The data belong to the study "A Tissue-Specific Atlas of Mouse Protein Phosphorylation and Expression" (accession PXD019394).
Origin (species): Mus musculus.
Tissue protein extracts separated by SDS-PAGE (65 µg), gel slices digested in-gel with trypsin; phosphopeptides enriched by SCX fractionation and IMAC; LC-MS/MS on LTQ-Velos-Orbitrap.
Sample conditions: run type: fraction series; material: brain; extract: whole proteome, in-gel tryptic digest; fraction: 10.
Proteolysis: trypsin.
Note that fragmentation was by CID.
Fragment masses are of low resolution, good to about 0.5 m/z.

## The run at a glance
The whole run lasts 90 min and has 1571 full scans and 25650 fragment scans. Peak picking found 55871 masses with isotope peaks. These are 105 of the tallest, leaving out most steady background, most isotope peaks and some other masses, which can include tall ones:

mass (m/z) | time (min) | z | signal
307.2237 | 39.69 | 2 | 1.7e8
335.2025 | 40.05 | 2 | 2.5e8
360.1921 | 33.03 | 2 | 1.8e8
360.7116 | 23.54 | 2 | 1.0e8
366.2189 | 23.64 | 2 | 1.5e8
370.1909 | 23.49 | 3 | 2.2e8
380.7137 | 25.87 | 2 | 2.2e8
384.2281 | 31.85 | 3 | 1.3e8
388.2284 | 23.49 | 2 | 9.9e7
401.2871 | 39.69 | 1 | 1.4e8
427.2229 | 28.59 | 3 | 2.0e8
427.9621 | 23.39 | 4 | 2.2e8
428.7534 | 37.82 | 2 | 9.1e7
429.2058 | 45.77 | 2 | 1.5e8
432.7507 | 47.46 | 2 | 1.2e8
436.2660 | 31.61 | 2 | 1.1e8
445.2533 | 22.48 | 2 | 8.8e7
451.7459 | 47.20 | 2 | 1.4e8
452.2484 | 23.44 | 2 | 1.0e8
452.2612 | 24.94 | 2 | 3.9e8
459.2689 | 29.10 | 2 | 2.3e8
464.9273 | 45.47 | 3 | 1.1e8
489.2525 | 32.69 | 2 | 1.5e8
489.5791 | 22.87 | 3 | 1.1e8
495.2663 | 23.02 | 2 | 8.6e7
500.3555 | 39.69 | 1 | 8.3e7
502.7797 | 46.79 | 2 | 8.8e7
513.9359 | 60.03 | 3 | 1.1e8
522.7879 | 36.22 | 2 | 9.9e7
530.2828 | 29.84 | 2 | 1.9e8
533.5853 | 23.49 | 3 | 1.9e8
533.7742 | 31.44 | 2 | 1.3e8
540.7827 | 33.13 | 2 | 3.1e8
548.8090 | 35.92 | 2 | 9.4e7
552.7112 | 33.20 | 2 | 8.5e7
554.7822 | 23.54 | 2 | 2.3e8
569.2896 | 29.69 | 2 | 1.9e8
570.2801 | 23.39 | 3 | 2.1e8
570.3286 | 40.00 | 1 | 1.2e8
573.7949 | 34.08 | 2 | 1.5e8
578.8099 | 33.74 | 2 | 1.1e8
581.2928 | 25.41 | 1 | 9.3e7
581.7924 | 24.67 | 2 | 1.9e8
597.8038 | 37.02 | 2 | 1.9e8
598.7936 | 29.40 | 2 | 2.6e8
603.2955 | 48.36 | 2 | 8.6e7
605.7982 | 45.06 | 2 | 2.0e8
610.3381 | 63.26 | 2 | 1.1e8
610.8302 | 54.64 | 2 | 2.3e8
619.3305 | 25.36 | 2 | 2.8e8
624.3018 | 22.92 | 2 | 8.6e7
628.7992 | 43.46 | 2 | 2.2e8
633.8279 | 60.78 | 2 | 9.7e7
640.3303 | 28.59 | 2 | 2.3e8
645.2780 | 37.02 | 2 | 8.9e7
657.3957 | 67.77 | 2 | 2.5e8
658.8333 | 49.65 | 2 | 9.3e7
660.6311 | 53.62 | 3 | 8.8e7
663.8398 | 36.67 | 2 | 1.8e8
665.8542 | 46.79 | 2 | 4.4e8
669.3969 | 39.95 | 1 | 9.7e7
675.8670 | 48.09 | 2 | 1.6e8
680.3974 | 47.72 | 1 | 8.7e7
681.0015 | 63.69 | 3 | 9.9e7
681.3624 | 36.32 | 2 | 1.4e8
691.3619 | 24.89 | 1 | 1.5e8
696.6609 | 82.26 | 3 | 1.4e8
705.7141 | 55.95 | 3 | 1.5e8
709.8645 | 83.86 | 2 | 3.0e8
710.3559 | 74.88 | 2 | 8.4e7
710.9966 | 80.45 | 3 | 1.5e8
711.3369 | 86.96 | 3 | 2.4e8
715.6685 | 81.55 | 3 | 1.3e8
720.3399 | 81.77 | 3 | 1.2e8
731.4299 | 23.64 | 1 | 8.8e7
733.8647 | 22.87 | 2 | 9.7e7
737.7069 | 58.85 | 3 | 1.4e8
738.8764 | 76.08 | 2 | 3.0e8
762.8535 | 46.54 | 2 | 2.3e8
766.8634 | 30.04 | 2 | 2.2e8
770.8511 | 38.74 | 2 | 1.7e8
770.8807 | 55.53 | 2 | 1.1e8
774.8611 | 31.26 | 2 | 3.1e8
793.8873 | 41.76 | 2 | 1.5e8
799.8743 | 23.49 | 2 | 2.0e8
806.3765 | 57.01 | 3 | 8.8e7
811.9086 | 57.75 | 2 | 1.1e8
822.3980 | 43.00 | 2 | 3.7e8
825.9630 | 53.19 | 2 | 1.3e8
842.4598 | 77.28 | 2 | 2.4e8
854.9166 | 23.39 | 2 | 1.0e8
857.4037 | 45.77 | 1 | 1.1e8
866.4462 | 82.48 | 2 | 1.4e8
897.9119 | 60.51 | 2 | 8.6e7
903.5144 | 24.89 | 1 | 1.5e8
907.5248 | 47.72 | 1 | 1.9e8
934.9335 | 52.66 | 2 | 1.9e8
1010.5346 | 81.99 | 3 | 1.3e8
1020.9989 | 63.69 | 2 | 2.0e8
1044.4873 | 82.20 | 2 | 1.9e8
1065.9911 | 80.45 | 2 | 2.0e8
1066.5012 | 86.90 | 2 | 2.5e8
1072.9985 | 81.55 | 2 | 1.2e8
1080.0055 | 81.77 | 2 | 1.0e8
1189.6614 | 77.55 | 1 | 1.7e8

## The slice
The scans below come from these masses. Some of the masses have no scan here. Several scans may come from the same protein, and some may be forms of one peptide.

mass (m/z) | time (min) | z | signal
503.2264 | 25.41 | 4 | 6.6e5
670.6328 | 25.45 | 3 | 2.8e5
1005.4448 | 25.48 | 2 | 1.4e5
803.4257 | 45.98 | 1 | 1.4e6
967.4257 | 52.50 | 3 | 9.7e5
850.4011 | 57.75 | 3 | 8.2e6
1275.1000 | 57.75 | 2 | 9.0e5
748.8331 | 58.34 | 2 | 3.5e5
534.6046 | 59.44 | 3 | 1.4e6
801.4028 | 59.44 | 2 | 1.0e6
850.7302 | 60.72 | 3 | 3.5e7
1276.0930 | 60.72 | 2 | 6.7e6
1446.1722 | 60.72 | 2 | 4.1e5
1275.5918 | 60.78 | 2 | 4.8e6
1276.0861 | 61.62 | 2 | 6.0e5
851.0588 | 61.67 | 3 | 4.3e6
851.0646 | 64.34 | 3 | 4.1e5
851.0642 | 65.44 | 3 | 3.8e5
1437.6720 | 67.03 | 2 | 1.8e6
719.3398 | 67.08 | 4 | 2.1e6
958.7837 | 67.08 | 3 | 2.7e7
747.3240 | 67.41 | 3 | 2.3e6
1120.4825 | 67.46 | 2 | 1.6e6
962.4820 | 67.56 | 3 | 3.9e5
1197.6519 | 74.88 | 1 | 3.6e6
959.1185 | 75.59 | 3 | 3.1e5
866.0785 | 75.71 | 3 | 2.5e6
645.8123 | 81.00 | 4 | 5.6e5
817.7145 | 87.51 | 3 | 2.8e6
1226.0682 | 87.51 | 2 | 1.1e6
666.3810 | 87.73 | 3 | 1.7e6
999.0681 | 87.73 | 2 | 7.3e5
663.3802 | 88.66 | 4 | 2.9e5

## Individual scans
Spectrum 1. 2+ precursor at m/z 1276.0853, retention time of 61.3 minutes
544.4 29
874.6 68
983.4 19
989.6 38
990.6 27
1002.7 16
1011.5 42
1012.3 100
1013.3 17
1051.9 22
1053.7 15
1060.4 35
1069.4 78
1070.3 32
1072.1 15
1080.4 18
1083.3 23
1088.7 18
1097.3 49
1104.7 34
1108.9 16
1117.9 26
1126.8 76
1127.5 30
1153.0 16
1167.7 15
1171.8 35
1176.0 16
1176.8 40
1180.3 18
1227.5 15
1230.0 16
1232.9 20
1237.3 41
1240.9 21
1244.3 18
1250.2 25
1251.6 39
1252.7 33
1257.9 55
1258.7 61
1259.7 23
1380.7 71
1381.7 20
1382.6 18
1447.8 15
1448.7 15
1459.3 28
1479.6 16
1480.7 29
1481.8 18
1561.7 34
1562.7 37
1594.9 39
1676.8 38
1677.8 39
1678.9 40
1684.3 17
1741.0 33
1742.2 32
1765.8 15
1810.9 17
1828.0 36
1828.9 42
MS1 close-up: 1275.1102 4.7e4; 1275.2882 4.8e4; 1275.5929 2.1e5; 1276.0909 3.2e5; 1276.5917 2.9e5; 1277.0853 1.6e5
Putative peptide: SIVNN[Deamidated]GHSFN[Deamidated]VEFDDSQDNAVLK
Confidence in the match: moderate
Lower-ranked matches: SIVN[Deamidated]N[Deamidated]GHSFNVEFDDSQDNAVLK - very weak; SIVN[Deamidated]NGHSFN[Deamidated]VEFDDSQDNAVLK - very weak
The fragments leave the site open.
Peak assignments, taking the likeliest candidate:
mz,ion
544.4,y5
874.6,y8
989.6,y9
1104.7,y10
1251.6,y11
1380.7,y12
1594.9,y14
1012.3,y18 2+
1126.8,y20 2+
1232.9,y22 2+
1171.8,b11
1447.8,b13
1562.7,b14
1097.3,b20 2+
1810.9,y16-H2O
990.6,y9 13C
1252.7,y11 13C
1381.7,y12 13C
1448.7,b13 13C

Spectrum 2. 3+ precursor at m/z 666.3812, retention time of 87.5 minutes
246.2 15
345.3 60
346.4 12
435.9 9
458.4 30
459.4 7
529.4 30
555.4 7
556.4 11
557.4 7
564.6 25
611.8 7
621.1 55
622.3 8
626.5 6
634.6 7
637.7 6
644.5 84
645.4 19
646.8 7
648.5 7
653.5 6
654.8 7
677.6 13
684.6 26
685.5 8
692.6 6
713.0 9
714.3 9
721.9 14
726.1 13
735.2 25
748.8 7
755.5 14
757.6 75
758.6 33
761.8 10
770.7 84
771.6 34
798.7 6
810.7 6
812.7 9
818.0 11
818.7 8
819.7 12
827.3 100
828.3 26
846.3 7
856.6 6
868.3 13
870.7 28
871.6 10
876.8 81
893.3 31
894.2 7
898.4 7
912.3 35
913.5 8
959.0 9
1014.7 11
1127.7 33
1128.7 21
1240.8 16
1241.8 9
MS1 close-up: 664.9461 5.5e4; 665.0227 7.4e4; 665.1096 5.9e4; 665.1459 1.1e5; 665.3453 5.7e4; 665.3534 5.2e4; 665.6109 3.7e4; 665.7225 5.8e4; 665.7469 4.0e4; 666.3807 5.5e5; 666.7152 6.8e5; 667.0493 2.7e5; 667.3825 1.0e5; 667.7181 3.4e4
Putative peptide: LVETLQADSGLLLDALVAR
Confidence in the match: very strong
Peak assignments:
mz,ion
246.2,y2
345.3,y3
458.4,y4
529.4,y5
644.5,y6
757.6,y7
870.7,y8
1127.7,y11
721.9,y14 2+
893.3,y17 2+
556.4,b5
684.6,b6
755.5,b7
1014.7,b10
1240.8,b12
621.1,b12 2+
677.6,b13 2+
735.2,b14 2+
770.7,b15 2+
827.3,b16 2+
876.8,b17 2+
912.3,b18 2+
626.5,y6-H2O
648.5,y13-H2O 2+
819.7,y16-H2O 2+
726.1,b14-H2O 2+
761.8,b15-H2O 2+
818.0,b16-H2O 2+
435.9,y8 2+ or b8 2+
564.6,y11 2+ or b11 2+
459.4,y4 13C
645.4,y6 13C
685.5,b6 13C
758.6,y7 13C
871.6,y8 13C
1128.7,y11 13C
1241.8,b12 13C

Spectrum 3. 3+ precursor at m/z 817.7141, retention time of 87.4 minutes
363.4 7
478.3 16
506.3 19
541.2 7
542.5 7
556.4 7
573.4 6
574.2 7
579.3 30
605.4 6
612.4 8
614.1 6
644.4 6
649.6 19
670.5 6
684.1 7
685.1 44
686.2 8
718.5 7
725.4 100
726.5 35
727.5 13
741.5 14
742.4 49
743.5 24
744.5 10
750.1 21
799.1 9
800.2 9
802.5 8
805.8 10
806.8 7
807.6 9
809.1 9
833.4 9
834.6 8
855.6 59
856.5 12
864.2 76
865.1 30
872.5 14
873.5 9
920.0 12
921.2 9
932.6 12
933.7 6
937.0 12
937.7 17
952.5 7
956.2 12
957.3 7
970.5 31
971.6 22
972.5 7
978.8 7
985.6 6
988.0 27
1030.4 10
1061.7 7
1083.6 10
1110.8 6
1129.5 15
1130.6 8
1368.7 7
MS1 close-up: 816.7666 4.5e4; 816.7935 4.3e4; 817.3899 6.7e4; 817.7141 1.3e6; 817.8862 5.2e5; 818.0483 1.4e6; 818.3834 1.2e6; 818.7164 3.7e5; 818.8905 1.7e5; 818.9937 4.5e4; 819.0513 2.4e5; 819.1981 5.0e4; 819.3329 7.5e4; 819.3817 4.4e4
Putative peptide: ADPQEAINC[Carbamidomethyl]LNAAIDIYTDMGR
Confidence in the match: very strong
Peak assignments:
mz,ion
478.3,y4
579.3,y5
742.4,y6
970.5,y8
1083.6,y9
542.5,y9 2+
670.5,y12 2+
864.2,y15 2+
956.2,y17 2+
541.2,b5
612.4,b6
725.4,b7
614.1,b11 2+
649.6,b12 2+
1368.7,b13
685.1,b13 2+
741.5,b14 2+
799.1,b15 2+
937.0,b17 2+
1110.8,b20 2+
952.5,y8-H2O
855.6,b16 2+ or y7
726.5,b7 13C
743.5,y6 13C
971.6,y8 13C

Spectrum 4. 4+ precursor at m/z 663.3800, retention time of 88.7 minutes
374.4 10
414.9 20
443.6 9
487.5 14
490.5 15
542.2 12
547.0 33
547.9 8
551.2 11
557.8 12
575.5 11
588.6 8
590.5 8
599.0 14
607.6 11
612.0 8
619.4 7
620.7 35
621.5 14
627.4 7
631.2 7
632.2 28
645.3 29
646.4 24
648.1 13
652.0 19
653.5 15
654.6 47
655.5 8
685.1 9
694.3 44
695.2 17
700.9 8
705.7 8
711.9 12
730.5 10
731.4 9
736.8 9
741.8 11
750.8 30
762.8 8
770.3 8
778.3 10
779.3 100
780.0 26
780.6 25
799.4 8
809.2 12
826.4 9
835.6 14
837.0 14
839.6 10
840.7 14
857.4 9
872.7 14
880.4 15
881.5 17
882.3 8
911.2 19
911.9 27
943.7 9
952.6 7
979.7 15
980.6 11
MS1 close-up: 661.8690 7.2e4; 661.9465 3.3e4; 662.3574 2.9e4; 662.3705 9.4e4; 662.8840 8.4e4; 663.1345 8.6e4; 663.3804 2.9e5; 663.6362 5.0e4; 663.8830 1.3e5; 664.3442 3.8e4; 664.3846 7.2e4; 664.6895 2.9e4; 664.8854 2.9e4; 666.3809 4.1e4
Putative peptide: AVQQPDGLAVLGIFLKIGPASQ[Deamidated]GLQK via the M+1 peak
Confidence in the match: weak
Lower-ranked matches: AVQQ[Deamidated]PDGLAVLGIFLKIGPASQGLQK via the M+1 peak - very weak
Peak assignments, taking the likeliest candidate:
mz,ion
620.7,y12 2+
694.3,y13 2+
779.3,y15 2+
880.4,b9
547.0,b11 2+
705.7,b14 2+
911.2,b18 2+

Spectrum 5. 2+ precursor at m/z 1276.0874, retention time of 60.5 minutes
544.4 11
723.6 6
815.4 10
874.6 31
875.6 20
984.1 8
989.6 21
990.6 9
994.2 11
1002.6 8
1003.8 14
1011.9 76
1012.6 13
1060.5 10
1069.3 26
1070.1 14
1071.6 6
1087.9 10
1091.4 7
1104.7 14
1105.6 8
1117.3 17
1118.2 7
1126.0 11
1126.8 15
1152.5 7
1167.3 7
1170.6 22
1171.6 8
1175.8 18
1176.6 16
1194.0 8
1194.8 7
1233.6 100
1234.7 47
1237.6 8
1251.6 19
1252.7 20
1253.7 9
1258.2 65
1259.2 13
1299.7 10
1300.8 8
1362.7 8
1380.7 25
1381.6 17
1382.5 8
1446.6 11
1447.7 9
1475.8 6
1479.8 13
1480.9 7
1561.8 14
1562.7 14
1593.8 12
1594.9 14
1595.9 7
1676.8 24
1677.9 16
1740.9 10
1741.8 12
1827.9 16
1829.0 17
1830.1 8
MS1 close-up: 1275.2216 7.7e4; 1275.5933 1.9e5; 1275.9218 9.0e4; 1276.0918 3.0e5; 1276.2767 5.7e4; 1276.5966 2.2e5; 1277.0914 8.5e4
Putative peptide: SIVN[Deamidated]NGHSFNVEFDDSQDNAVLK via the M+1 peak
Confidence in the match: moderate
Lower-ranked matches: SIVNN[Deamidated]GHSFNVEFDDSQ[Deamidated]DNAVLK - very weak; SIVNN[Deamidated]GHSFNVEFDDSQDN[Deamidated]AVLK - very weak; SIVNN[Deamidated]GHSFN[Deamidated]VEFDDSQDNAVLK - very weak
Peak assignments, taking the likeliest candidate:
mz,ion
544.4,y5
874.6,y8
989.6,y9
1104.7,y10
1251.6,y11
1380.7,y12
1479.8,y13
1593.8,y14
1740.9,y15
1827.9,y16
1011.9,y18 2+
1126.0,y20 2+
1175.8,y21 2+
723.6,b7
1071.6,b10
1170.6,b11
1299.7,b12
1446.6,b13
1561.8,b14
1676.8,b15
1233.6,y11-H2O
1362.7,y12-H2O
1002.6,y18-H2O 2+
1152.5,b11-H2O
875.6,y8 13C
990.6,y9 13C
1105.6,y10 13C
1171.6,b11 13C
1234.7,y11-H2O 13C
1300.8,b12 13C
1381.6,y12 13C
1447.7,b13 13C
1480.9,y13 13C
1562.7,b14 13C
1594.9,y14 13C
1677.9,b15 13C
1741.8,y15 13C
1829.0,y16 13C

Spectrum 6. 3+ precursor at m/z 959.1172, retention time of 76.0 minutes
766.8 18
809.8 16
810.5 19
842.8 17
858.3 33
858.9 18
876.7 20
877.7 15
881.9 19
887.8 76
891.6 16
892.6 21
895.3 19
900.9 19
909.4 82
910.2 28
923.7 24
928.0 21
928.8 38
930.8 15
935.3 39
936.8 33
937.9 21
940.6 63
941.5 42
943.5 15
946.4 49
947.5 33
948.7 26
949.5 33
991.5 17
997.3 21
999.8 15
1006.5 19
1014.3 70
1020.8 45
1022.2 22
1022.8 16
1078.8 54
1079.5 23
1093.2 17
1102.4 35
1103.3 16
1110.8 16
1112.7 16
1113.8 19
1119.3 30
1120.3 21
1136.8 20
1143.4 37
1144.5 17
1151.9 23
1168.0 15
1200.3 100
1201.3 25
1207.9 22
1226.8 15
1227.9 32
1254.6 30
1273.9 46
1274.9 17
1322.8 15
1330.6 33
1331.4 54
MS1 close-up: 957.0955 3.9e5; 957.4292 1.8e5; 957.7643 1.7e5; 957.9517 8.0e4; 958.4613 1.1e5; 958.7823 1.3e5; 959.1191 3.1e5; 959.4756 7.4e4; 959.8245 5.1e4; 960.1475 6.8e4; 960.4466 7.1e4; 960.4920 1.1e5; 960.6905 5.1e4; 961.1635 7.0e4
Putative peptide: TLNFNEEGDAEEAMVDNWRPAQPLK via the M+1 peak
Confidence in the match: weak
Lower-ranked matches: TLNFNEEGDAEEAMVDNWRPAQ[Deamidated]PLK - very weak; TLNFNEEGDAEEAMVDN[Deamidated]WRPAQPLK - very weak
Peak assignments, taking the likeliest candidate:
mz,ion
892.6,y15 2+
928.0,y16 2+
1014.3,y18 2+
1078.8,y19 2+
1143.4,y20 2+
1200.3,y21 2+
1273.9,y22 2+
1330.6,y23 2+
887.8,y23 3+
940.6,b17 2+

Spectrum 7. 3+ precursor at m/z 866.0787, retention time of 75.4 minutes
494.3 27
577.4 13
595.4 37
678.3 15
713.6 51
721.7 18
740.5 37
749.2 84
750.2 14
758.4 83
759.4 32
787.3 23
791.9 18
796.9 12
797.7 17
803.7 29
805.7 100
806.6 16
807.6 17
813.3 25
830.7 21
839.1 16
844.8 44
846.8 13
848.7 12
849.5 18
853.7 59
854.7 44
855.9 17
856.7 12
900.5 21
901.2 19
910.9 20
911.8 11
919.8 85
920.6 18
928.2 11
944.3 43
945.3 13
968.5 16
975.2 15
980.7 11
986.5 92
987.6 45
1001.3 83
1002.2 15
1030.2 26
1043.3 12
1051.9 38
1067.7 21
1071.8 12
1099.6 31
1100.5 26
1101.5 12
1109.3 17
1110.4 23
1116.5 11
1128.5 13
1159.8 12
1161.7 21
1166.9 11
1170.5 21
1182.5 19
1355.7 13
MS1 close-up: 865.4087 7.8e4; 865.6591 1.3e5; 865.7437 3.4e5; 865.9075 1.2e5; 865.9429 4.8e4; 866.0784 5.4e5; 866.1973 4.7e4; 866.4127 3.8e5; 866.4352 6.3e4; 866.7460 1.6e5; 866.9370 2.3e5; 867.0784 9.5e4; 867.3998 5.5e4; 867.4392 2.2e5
Putative peptide: KADPQEAIN[Deamidated]C[Carbamidomethyl]LNAAIDIYTDM[Oxidation]GR
Confidence in the match: weak
Lower-ranked matches: KADPQ[Deamidated]EAINC[Carbamidomethyl]LNAAIDIYTDM[Oxidation]GR - very weak; KADPQEAINC[Carbamidomethyl]LNAAIDIYTDM[Oxidation]GR via the M+1 peak - very weak
Peak assignments, taking the likeliest candidate:
mz,ion
494.3,y4
595.4,y5
758.4,y6
986.5,y8
1099.6,y9
1170.5,y10
740.5,b7
749.2,b14 2+
1001.3,b18 2+
1051.9,b19 2+
678.3,y12 2+ or b12 2+
968.5,b9 or y8-H2O
1355.7,y12 or b12
759.4,y6 13C
987.6,y8 13C
1100.5,y9 13C

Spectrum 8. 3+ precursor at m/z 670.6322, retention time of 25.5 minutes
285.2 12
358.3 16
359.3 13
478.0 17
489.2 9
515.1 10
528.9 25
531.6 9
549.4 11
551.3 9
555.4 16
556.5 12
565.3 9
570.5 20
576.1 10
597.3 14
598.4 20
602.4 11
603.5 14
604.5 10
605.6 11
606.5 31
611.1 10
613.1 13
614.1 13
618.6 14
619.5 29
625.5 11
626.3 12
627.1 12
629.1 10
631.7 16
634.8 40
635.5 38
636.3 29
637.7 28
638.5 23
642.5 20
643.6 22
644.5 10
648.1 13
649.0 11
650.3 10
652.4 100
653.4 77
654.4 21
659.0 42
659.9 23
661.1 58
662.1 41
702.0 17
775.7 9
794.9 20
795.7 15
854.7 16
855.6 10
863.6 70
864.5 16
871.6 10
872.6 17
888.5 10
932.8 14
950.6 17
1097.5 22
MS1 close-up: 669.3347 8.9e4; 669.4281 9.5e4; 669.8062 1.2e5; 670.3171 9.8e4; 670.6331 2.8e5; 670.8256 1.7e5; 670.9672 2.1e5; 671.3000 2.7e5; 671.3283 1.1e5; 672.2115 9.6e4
Putative peptide: HFHWGSSDGQGSEHTVNK
Confidence in the match: very strong
Peak assignments:
mz,ion
598.4,y5
871.6,y8
528.9,y10 2+
702.0,y14 2+
794.9,y15 2+
863.6,y16 2+
285.2,b2
478.0,b8 2+
570.5,b10 2+
642.5,b12 2+
775.7,b14 2+

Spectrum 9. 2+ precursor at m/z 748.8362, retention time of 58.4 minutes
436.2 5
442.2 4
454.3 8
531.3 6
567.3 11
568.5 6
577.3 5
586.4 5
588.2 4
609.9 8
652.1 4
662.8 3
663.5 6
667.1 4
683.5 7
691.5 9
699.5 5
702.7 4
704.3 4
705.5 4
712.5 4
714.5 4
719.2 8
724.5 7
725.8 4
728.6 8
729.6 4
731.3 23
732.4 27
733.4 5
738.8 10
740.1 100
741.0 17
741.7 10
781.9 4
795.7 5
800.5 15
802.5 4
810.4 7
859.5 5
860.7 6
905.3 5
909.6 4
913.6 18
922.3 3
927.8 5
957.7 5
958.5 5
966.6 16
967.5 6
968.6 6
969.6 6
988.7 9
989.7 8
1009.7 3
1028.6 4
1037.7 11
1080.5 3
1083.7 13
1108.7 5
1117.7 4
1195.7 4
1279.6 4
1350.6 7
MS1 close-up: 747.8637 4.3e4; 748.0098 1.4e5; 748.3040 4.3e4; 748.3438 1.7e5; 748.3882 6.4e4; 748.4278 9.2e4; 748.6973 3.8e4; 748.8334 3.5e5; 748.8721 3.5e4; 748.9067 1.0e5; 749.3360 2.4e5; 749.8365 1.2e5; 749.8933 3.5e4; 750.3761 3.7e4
Putative peptide: N[Deamidated]WSAAGNAFC[Carbamidomethyl]QAAK
Confidence in the match: very strong
Peak assignments:
mz,ion
577.3,y5
724.5,y6
909.6,y8
966.6,y9
1037.7,y10
1108.7,y11
1195.7,y12
691.5,y13 2+
531.3,b5
1080.5,b10
1279.6,b12
1350.6,b13
442.2,b4-H2O
740.1,parent-H2O 2+
967.5,y9 13C

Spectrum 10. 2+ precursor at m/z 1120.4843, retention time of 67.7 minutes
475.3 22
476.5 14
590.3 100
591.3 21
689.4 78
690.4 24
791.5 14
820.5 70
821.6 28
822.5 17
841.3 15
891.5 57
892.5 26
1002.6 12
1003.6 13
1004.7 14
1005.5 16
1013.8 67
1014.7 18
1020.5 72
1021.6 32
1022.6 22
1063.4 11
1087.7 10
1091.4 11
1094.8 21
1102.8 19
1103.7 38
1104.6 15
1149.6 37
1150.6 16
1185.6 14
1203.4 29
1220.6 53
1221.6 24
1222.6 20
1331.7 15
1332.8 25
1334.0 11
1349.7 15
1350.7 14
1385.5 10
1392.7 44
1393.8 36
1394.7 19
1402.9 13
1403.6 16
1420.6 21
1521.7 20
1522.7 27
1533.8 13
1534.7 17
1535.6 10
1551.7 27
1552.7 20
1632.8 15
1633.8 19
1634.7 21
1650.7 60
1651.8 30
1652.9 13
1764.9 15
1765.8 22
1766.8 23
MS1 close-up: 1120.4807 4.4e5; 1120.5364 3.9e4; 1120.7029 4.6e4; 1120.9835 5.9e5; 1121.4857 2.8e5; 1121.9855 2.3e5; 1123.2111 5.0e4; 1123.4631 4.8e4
Putative peptide: TLNFNEEGDAEEAMVDNWR
Confidence in the match: very strong
Peak assignments:
mz,ion
475.3,y3
689.4,y5
820.5,y6
891.5,y7
1149.6,y9
1220.6,y10
1392.7,y12
1521.7,y13
1650.7,y14
1764.9,y15
1013.8,y17 2+
1349.7,b12
1420.6,b13
1551.7,b14
1765.8,b16
1331.7,b12-H2O
1403.6,b13-NH3
1533.8,b14-H2O
1534.7,b14-NH3
1633.8,b15-NH3
590.3,y4 or b5
1002.6,y8-H2O or b9-H2O
1003.6,y8-NH3 or b9-NH3
1020.5,y8 or b9
690.4,y5 13C
821.6,y6 13C
892.5,y7 13C
1150.6,y9 13C
1221.6,y10 13C
1350.7,b12 13C
1393.8,y12 13C
1535.6,b14-NH3 13C
1552.7,b14 13C
1634.7,b15-NH3 13C
1651.8,y14 13C
1766.8,b16 13C

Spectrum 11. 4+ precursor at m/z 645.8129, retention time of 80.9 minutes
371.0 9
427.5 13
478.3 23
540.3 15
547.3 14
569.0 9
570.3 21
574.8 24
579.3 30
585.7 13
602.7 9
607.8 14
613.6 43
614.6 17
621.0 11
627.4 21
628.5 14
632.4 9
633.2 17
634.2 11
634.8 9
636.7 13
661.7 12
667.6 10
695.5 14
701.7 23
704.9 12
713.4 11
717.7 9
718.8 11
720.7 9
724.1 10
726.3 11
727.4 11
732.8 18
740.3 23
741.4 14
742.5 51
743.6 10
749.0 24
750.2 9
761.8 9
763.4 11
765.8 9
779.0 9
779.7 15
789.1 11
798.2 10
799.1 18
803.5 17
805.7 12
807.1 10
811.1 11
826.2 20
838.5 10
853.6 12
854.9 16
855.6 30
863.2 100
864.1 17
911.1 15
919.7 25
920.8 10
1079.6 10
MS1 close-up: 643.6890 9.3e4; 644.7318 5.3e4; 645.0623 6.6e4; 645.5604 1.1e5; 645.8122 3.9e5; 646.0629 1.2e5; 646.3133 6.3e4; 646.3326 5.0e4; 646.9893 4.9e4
Putative peptide: KADPQEAINC[Carbamidomethyl]LNAAIDIYTDMGR via the M+1 peak
Confidence in the match: strong
Peak assignments:
mz,ion
478.3,y4
579.3,y5
742.5,y6
855.6,y7
613.6,y11 2+
807.1,y14 2+
540.3,b5
740.3,b7
371.0,b7 2+
853.6,b8
427.5,b8 2+
621.0,b11 2+
713.4,b13 2+
749.0,b14 2+
805.7,b15 2+
863.2,b16 2+
919.7,b17 2+
741.4,b7 13C
743.6,y6 13C

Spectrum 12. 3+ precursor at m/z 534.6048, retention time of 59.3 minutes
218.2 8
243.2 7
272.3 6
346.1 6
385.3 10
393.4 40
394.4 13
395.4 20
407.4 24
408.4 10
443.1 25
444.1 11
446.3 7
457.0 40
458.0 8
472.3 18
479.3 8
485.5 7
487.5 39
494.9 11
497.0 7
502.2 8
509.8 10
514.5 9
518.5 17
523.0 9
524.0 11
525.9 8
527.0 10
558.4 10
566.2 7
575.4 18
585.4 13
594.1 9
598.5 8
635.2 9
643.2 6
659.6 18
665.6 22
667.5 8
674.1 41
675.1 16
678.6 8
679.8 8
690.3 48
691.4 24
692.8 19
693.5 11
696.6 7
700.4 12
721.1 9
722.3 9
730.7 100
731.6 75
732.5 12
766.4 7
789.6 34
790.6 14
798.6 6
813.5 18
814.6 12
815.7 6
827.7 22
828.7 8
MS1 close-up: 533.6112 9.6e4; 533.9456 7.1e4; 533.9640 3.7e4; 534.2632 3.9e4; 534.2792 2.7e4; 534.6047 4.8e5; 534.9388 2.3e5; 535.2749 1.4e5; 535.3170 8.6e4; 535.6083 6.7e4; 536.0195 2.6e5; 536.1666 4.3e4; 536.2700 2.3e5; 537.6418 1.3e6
Putative peptide: AALC[Carbamidomethyl]HFIVDELN[Deamidated]AK
Confidence in the match: very strong
Peak assignments:
mz,ion
218.2,y2
446.3,y4
575.4,y5
690.3,y6
789.6,y7
395.4,y7 2+
594.1,y10 2+
674.1,y11 2+
730.7,y12 2+
487.5,y12 3+
700.4,b6
813.5,b7
407.4,b7 2+
457.0,b8 2+
514.5,b9 2+
691.4,y6 13C
790.6,y7 13C

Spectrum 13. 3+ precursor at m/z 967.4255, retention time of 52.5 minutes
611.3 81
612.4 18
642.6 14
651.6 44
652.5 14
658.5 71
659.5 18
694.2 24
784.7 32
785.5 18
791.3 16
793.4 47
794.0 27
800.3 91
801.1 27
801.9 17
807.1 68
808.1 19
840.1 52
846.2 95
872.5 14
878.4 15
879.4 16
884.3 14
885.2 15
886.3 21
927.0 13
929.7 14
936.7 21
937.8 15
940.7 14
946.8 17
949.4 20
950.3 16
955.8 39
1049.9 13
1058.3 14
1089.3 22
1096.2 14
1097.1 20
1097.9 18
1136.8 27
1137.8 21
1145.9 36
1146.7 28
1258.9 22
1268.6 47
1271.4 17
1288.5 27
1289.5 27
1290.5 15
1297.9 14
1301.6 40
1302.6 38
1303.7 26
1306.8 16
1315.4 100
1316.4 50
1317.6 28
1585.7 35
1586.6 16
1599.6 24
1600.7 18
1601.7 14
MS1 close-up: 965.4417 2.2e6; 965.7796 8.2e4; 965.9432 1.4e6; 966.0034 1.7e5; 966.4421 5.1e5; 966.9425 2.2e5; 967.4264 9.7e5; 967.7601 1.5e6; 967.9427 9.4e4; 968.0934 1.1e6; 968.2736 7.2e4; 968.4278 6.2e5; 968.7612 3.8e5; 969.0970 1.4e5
Putative peptide: SYDPSC[Carbamidomethyl]PGHWTPEAPSSGTTC[Propionamide]PELPR
Confidence in the match: weak
Peak assignments:
mz,ion
611.3,y5
886.3,y7
658.5,y12 2+
694.2,y13 2+
807.1,y15 2+
1096.2,y20 2+
884.3,y24 3+
1288.5,b11
1585.7,b14
793.4,b14 2+
885.2,b16 2+
1058.3,b20 2+
1145.9,b21 2+
784.7,y21 3+ or b14-H2O 2+
1315.4,y12 or b24 2+
612.4,y5 13C
1289.5,b11 13C
1586.6,b14 13C

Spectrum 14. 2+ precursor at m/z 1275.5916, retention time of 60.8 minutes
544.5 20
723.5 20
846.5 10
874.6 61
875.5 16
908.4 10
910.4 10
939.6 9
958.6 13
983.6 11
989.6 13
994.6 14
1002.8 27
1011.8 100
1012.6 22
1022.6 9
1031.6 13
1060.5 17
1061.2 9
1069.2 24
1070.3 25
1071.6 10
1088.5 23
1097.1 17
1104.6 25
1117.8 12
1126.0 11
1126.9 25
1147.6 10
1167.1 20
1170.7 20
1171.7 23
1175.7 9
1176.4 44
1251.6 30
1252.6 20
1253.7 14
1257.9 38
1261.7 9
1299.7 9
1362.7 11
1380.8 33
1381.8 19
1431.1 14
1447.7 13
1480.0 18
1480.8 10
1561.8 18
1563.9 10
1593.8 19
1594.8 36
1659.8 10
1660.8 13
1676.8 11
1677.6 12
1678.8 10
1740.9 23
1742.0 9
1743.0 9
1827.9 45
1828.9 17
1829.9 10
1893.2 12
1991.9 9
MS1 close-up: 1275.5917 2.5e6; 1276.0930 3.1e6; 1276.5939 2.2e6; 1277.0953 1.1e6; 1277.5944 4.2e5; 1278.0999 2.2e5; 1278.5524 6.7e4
Putative peptide: SIVNN[Deamidated]GHSFNVEFDDSQDNAVLK
Confidence in the match: strong
Peak assignments:
mz,ion
544.5,y5
874.6,y8
989.6,y9
1104.6,y10
1251.6,y11
1380.8,y12
1593.8,y14
1740.9,y15
1827.9,y16
1011.8,y18 2+
1069.2,y19 2+
1126.0,y20 2+
1175.7,y21 2+
723.5,b7
1071.6,b10
1170.7,b11
1299.7,b12
1561.8,b14
1676.8,b15
1061.2,b19 2+
939.6,b9-H2O
1659.8,b15-NH3
875.5,y8 13C
1252.6,y11 13C
1381.8,y12 13C
1742.0,y15 13C
1828.9,y16 13C

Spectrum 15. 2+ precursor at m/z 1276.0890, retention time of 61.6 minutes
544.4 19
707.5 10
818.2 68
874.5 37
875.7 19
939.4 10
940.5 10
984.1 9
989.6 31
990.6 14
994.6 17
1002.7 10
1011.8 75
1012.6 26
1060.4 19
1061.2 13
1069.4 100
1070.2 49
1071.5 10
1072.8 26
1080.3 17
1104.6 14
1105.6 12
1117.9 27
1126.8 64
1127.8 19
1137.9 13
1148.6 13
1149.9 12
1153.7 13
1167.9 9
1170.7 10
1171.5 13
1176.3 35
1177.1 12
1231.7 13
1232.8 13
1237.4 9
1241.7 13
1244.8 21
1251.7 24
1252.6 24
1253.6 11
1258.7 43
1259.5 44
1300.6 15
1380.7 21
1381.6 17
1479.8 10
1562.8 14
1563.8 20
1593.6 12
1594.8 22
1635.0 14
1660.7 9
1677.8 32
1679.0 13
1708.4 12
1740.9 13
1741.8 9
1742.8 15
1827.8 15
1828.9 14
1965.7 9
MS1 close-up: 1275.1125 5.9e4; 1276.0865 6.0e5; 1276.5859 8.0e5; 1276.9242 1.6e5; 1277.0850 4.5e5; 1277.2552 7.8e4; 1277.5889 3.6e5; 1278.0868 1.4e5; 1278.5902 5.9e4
Compared with scan 14, this peptide measures about 0.99 Da heavier. The peaks in common include scan 14's y5, y8, y9, y10, y11, y12, y18 2+ and y19 2+.
Putative peptide: SIVNN[Deamidated]GHSFN[Deamidated]VEFDDSQDNAVLK
Confidence in the match: strong
Lower-ranked matches: SIVN[Deamidated]NGHSFN[Deamidated]VEFDDSQDNAVLK - very weak; SIVN[Deamidated]N[Deamidated]GHSFNVEFDDSQDNAVLK - very weak
The fragments leave the site open.
Peak assignments, taking the likeliest candidate:
mz,ion
544.4,y5
874.5,y8
989.6,y9
1104.6,y10
1251.7,y11
1380.7,y12
1479.8,y13
1594.8,y14
1828.9,y16
1011.8,y18 2+
1069.4,y19 2+
1126.8,y20 2+
1176.3,y21 2+
1232.8,y22 2+
1171.5,b11
1300.6,b12
1562.8,b14
1677.8,b15
1660.7,b15-NH3
875.7,y8 13C
990.6,y9 13C
1105.6,y10 13C
1252.6,y11 13C
1381.6,y12 13C
1679.0,b15 13C

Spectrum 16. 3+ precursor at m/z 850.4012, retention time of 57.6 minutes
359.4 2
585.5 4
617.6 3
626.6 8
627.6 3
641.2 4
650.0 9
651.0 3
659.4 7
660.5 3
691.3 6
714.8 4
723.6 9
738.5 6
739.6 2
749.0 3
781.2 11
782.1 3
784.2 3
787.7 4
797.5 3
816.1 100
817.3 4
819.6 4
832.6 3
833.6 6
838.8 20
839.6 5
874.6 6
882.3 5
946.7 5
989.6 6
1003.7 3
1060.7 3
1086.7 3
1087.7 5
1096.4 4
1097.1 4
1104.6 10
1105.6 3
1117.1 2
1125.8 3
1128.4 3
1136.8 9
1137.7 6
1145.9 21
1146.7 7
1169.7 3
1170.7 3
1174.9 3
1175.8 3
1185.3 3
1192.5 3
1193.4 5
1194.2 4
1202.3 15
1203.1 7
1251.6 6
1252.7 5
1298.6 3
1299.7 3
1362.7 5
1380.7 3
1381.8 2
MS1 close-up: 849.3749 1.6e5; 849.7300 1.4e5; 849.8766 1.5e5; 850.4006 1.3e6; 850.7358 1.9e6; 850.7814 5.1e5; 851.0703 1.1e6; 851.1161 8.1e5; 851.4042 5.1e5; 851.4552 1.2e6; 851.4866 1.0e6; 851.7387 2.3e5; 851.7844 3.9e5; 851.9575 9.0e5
Against scan 14, this peptide measures about 0.99 Da lighter. The peaks in common include that scan's y8, y9, y10, y11 and y12.
Putative peptide: SIVNNGHSFNVEFDDSQDNAVLK
Confidence in the match: very strong
Peak assignments:
mz,ion
359.4,y3
659.4,y6
874.6,y8
989.6,y9
1104.6,y10
1251.6,y11
626.6,y11 2+
1380.7,y12
797.5,y14 2+
1169.7,b11
1298.6,b12
650.0,b12 2+
723.6,b13 2+
781.2,b14 2+
838.8,b15 2+
1145.9,b21 2+
1202.3,b22 2+
1136.8,b21-H2O 2+
660.5,y6 13C
1105.6,y10 13C
1170.7,b11 13C
1252.7,y11 13C
1299.7,b12 13C
1381.8,y12 13C

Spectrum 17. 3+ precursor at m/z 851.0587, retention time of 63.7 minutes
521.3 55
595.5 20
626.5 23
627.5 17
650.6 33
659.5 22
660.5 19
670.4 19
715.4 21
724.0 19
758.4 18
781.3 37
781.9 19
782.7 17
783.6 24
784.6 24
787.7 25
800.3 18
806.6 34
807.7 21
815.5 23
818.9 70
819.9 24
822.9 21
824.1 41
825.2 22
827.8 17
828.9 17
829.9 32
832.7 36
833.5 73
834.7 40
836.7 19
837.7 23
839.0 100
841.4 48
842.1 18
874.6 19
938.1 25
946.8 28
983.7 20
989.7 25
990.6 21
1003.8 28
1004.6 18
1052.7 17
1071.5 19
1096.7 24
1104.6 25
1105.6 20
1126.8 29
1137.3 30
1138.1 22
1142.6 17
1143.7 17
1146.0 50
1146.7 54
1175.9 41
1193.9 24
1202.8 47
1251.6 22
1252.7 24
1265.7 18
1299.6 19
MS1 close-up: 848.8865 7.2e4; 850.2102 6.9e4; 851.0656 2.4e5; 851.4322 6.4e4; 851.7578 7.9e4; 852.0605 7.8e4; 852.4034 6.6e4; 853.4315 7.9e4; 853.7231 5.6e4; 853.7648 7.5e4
Putative peptide: SIVNN[Deamidated]GHSFNVEFDDSQDNAVLK via the M+1 peak
Confidence in the match: weak
Lower-ranked matches: SIVNN[Deamidated]GHSFN[Deamidated]VEFDDSQDNAVLK - very weak; SIVNN[Deamidated]GHSFNVEFDDSQ[Deamidated]DNAVLK - very weak; SIVN[Deamidated]N[Deamidated]GHSFNVEFDDSQDNAVLK - very weak
Peak assignments, taking the likeliest candidate:
mz,ion
659.5,y6
787.7,y7
874.6,y8
989.7,y9
1104.6,y10
1251.6,y11
626.5,y11 2+
1175.9,y21 2+
1071.5,b10
1299.6,b12
650.6,b12 2+
724.0,b13 2+
781.3,b14 2+
839.0,b15 2+
946.8,b17 2+
1096.7,b20 2+
1146.0,b21 2+
1202.8,b22 2+
1105.6,y10 13C

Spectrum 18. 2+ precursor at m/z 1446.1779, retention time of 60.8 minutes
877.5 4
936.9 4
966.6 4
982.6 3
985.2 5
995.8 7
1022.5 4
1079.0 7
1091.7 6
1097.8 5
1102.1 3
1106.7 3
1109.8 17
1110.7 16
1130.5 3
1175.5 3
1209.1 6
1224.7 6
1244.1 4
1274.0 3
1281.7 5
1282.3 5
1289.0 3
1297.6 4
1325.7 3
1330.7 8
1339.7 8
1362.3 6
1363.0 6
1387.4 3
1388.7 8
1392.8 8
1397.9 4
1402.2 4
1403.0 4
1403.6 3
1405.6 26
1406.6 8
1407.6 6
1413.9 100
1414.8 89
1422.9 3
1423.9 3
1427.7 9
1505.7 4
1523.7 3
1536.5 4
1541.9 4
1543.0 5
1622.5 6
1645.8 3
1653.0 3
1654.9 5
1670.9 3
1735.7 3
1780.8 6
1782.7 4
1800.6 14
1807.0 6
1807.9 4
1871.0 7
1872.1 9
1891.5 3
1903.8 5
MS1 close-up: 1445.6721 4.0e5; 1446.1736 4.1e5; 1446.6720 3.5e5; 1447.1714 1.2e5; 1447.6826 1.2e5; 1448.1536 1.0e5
Putative peptide: TLNFNEEGDAEEAM[Oxidation]VDNWRPAQPLK via the M+1 peak
Confidence in the match: moderate
Lower-ranked matches: TLN[Deamidated]FNEEGDAEEAM[Oxidation]VDNWRPAQPLK - very weak
The extra dalton could be deamidation or an isotope peak.
Peak assignments, taking the likeliest candidate:
mz,ion
995.8,y8
1109.8,y9
1224.7,y10
1541.9,y13
1670.9,y14
1871.0,y16
1653.0,y14-H2O
1403.6,b13-NH3
877.5,a8
1872.1,y16 13C

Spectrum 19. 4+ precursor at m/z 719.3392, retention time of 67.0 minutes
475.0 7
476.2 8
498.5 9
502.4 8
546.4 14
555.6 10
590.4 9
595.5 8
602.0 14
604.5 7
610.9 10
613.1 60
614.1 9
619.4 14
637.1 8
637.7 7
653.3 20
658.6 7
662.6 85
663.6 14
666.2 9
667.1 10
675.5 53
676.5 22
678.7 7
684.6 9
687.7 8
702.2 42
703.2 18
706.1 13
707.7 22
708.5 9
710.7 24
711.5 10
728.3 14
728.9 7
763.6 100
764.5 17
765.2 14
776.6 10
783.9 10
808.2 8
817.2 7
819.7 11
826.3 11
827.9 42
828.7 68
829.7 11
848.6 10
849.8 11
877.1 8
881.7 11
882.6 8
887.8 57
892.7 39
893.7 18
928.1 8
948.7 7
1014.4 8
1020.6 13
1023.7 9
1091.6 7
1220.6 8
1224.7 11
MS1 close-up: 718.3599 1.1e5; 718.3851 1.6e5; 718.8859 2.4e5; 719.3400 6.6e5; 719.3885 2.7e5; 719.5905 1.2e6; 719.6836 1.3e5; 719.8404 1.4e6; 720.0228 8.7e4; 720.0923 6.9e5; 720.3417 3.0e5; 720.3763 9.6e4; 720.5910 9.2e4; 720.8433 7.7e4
Putative peptide: TLNFNEEGDAEEAMVDNWRPAQPLK
Confidence in the match: very strong
Peak assignments:
mz,ion
653.3,y6
498.5,y8 2+
555.6,y9 2+
1224.7,y10
662.6,y11 2+
728.3,y12 2+
763.6,y13 2+
827.9,y14 2+
892.7,y15 2+
595.5,y15 3+
928.1,y16 2+
1014.4,y18 2+
887.8,y23 3+
476.2,b4
590.4,b5
848.6,b7
1020.6,b9
1220.6,b11
675.5,b12 2+
710.7,b13 2+
776.6,b14 2+
613.1,y10 2+ or y16-H2O 3+

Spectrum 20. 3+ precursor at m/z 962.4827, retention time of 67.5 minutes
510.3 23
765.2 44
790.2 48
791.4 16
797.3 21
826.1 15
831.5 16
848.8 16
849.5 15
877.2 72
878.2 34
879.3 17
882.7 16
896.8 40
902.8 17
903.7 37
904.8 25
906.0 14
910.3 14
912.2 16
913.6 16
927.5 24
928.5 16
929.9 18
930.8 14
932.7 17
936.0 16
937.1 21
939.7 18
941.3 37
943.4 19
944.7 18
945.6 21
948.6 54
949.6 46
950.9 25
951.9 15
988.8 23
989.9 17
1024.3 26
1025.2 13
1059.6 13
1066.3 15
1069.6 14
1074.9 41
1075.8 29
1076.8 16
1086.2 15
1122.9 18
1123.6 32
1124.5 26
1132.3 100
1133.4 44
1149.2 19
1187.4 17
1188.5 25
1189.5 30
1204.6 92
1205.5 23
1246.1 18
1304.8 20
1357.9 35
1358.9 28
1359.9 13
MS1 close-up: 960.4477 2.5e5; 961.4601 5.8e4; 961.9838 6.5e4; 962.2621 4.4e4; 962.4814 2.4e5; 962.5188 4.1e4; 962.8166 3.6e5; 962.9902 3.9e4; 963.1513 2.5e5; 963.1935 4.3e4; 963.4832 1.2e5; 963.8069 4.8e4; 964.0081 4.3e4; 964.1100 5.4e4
Putative peptide: no peptide assigned

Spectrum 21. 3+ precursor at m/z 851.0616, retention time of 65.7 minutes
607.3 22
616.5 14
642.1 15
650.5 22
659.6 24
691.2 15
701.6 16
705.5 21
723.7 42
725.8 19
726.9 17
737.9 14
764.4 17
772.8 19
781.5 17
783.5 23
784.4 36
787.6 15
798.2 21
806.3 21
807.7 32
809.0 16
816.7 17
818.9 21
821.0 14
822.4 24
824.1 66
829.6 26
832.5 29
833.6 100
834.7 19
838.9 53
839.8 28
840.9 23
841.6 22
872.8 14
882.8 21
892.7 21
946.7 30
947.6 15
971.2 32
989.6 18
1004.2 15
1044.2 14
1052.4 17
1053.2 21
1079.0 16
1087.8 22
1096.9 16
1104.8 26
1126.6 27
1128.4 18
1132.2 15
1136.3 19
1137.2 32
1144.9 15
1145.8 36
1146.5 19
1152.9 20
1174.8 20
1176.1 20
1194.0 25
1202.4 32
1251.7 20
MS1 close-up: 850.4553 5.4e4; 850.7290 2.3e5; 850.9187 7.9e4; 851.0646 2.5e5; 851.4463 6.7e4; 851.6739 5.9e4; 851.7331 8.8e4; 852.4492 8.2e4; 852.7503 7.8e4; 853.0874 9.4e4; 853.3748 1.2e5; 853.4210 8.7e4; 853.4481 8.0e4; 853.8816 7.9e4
Putative peptide: SIVNN[Deamidated]GHSFN[Deamidated]VEFDDSQDNAVLK
Confidence in the match: weak
Lower-ranked matches: SIVN[Deamidated]N[Deamidated]GHSFNVEFDDSQDNAVLK - very weak; SIVN[Deamidated]NGHSFN[Deamidated]VEFDDSQDNAVLK - very weak; SIVNNGHSFN[Deamidated]VEFDDSQDNAVLK via the M+1 peak - very weak
Peak assignments, taking the likeliest candidate:
mz,ion
659.6,y6
787.6,y7
989.6,y9
1104.8,y10
1251.7,y11
691.2,y12 2+
798.2,y14 2+
1176.1,y21 2+
723.7,b7
705.5,b7-H2O

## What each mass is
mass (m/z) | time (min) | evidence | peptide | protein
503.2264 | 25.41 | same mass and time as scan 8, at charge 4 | HFHWGSSDGQGSEHTVNK | Ca2
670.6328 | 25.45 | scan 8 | HFHWGSSDGQGSEHTVNK | Ca2
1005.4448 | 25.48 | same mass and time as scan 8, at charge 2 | HFHWGSSDGQGSEHTVNK | Ca2
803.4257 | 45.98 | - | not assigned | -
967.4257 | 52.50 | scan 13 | SYDPSC[Carbamidomethyl]PGHWTPEAPSSGTTC[Propionamide]PELPR (only a guess) | Nol3, if the peptide is right
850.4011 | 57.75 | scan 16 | SIVNNGHSFNVEFDDSQDNAVLK | Ca2
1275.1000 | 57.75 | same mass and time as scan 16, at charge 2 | SIVNNGHSFNVEFDDSQDNAVLK | Ca2
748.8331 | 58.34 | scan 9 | N[Deamidated]WSAAGNAFC[Carbamidomethyl]QAAK | Napb
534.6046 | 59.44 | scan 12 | AALC[Carbamidomethyl]HFIVDELN[Deamidated]AK | Napb
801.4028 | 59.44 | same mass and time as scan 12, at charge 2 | AALC[Carbamidomethyl]HFIVDELN[Deamidated]AK | Napb
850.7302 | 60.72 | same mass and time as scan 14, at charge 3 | SIVNN[Deamidated]GHSFNVEFDDSQDNAVLK | Ca2
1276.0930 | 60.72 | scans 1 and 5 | SIVNN[Deamidated]GHSFN[Deamidated]VEFDDSQDNAVLK (site uncertain) | Ca2
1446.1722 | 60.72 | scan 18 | TLNFNEEGDAEEAM[Oxidation]VDNWRPAQPLK via the M+1 peak (uncertain) | Ca2
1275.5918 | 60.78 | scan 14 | SIVNN[Deamidated]GHSFNVEFDDSQDNAVLK | Ca2
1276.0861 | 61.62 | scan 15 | SIVNN[Deamidated]GHSFN[Deamidated]VEFDDSQDNAVLK (site uncertain) | Ca2
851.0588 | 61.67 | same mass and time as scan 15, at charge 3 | SIVNN[Deamidated]GHSFN[Deamidated]VEFDDSQDNAVLK (site uncertain) | Ca2
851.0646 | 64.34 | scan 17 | SIVNN[Deamidated]GHSFNVEFDDSQDNAVLK via the M+1 peak (only a guess) | Ca2, if the peptide is right
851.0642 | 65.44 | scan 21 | SIVNN[Deamidated]GHSFN[Deamidated]VEFDDSQDNAVLK (modification uncertain) | Ca2
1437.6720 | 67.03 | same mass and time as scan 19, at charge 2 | TLNFNEEGDAEEAMVDNWRPAQPLK | Ca2
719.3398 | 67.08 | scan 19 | TLNFNEEGDAEEAMVDNWRPAQPLK | Ca2
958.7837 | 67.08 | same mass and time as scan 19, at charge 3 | TLNFNEEGDAEEAMVDNWRPAQPLK | Ca2
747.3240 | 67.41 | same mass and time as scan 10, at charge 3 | TLNFNEEGDAEEAMVDNWR | Ca2
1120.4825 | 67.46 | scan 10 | TLNFNEEGDAEEAMVDNWR | Ca2
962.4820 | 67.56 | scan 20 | not assigned | -
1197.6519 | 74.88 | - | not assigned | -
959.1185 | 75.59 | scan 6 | TLNFNEEGDAEEAMVDNWRPAQPLK via the M+1 peak (modification uncertain) | Ca2
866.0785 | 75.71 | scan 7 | KADPQEAIN[Deamidated]C[Carbamidomethyl]LNAAIDIYTDM[Oxidation]GR (modification uncertain) | Napb
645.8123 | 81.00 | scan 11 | KADPQEAINC[Carbamidomethyl]LNAAIDIYTDMGR via the M+1 peak | Napb
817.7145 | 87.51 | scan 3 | ADPQEAINC[Carbamidomethyl]LNAAIDIYTDMGR | Napb
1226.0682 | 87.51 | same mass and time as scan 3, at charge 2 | ADPQEAINC[Carbamidomethyl]LNAAIDIYTDMGR | Napb
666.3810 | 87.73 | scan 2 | LVETLQADSGLLLDALVAR | Nol3
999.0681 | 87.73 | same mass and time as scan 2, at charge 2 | LVETLQADSGLLLDALVAR | Nol3
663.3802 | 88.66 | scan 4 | AVQQPDGLAVLGIFLKIGPASQ[Deamidated]GLQK via the M+1 peak (uncertain) | Ca2

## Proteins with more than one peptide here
- Scans 1, 4, 5, 6, 8, 10, 14, 15, 16, 18, 19 and 21: 5 peptides of Carbonic anhydrase 2 (Ca2, P00920). These scans cover residues 58-80, 94-111, 133-158 and 227-251 of its 260 residues. Scan 17 may belong here too.
- Scans 3, 7, 9, 11 and 12: 4 peptides of Beta-soluble NSF attachment protein (Napb, P28663). These scans cover residues 57-70, 94-116 and 209-222 of its 298 residues.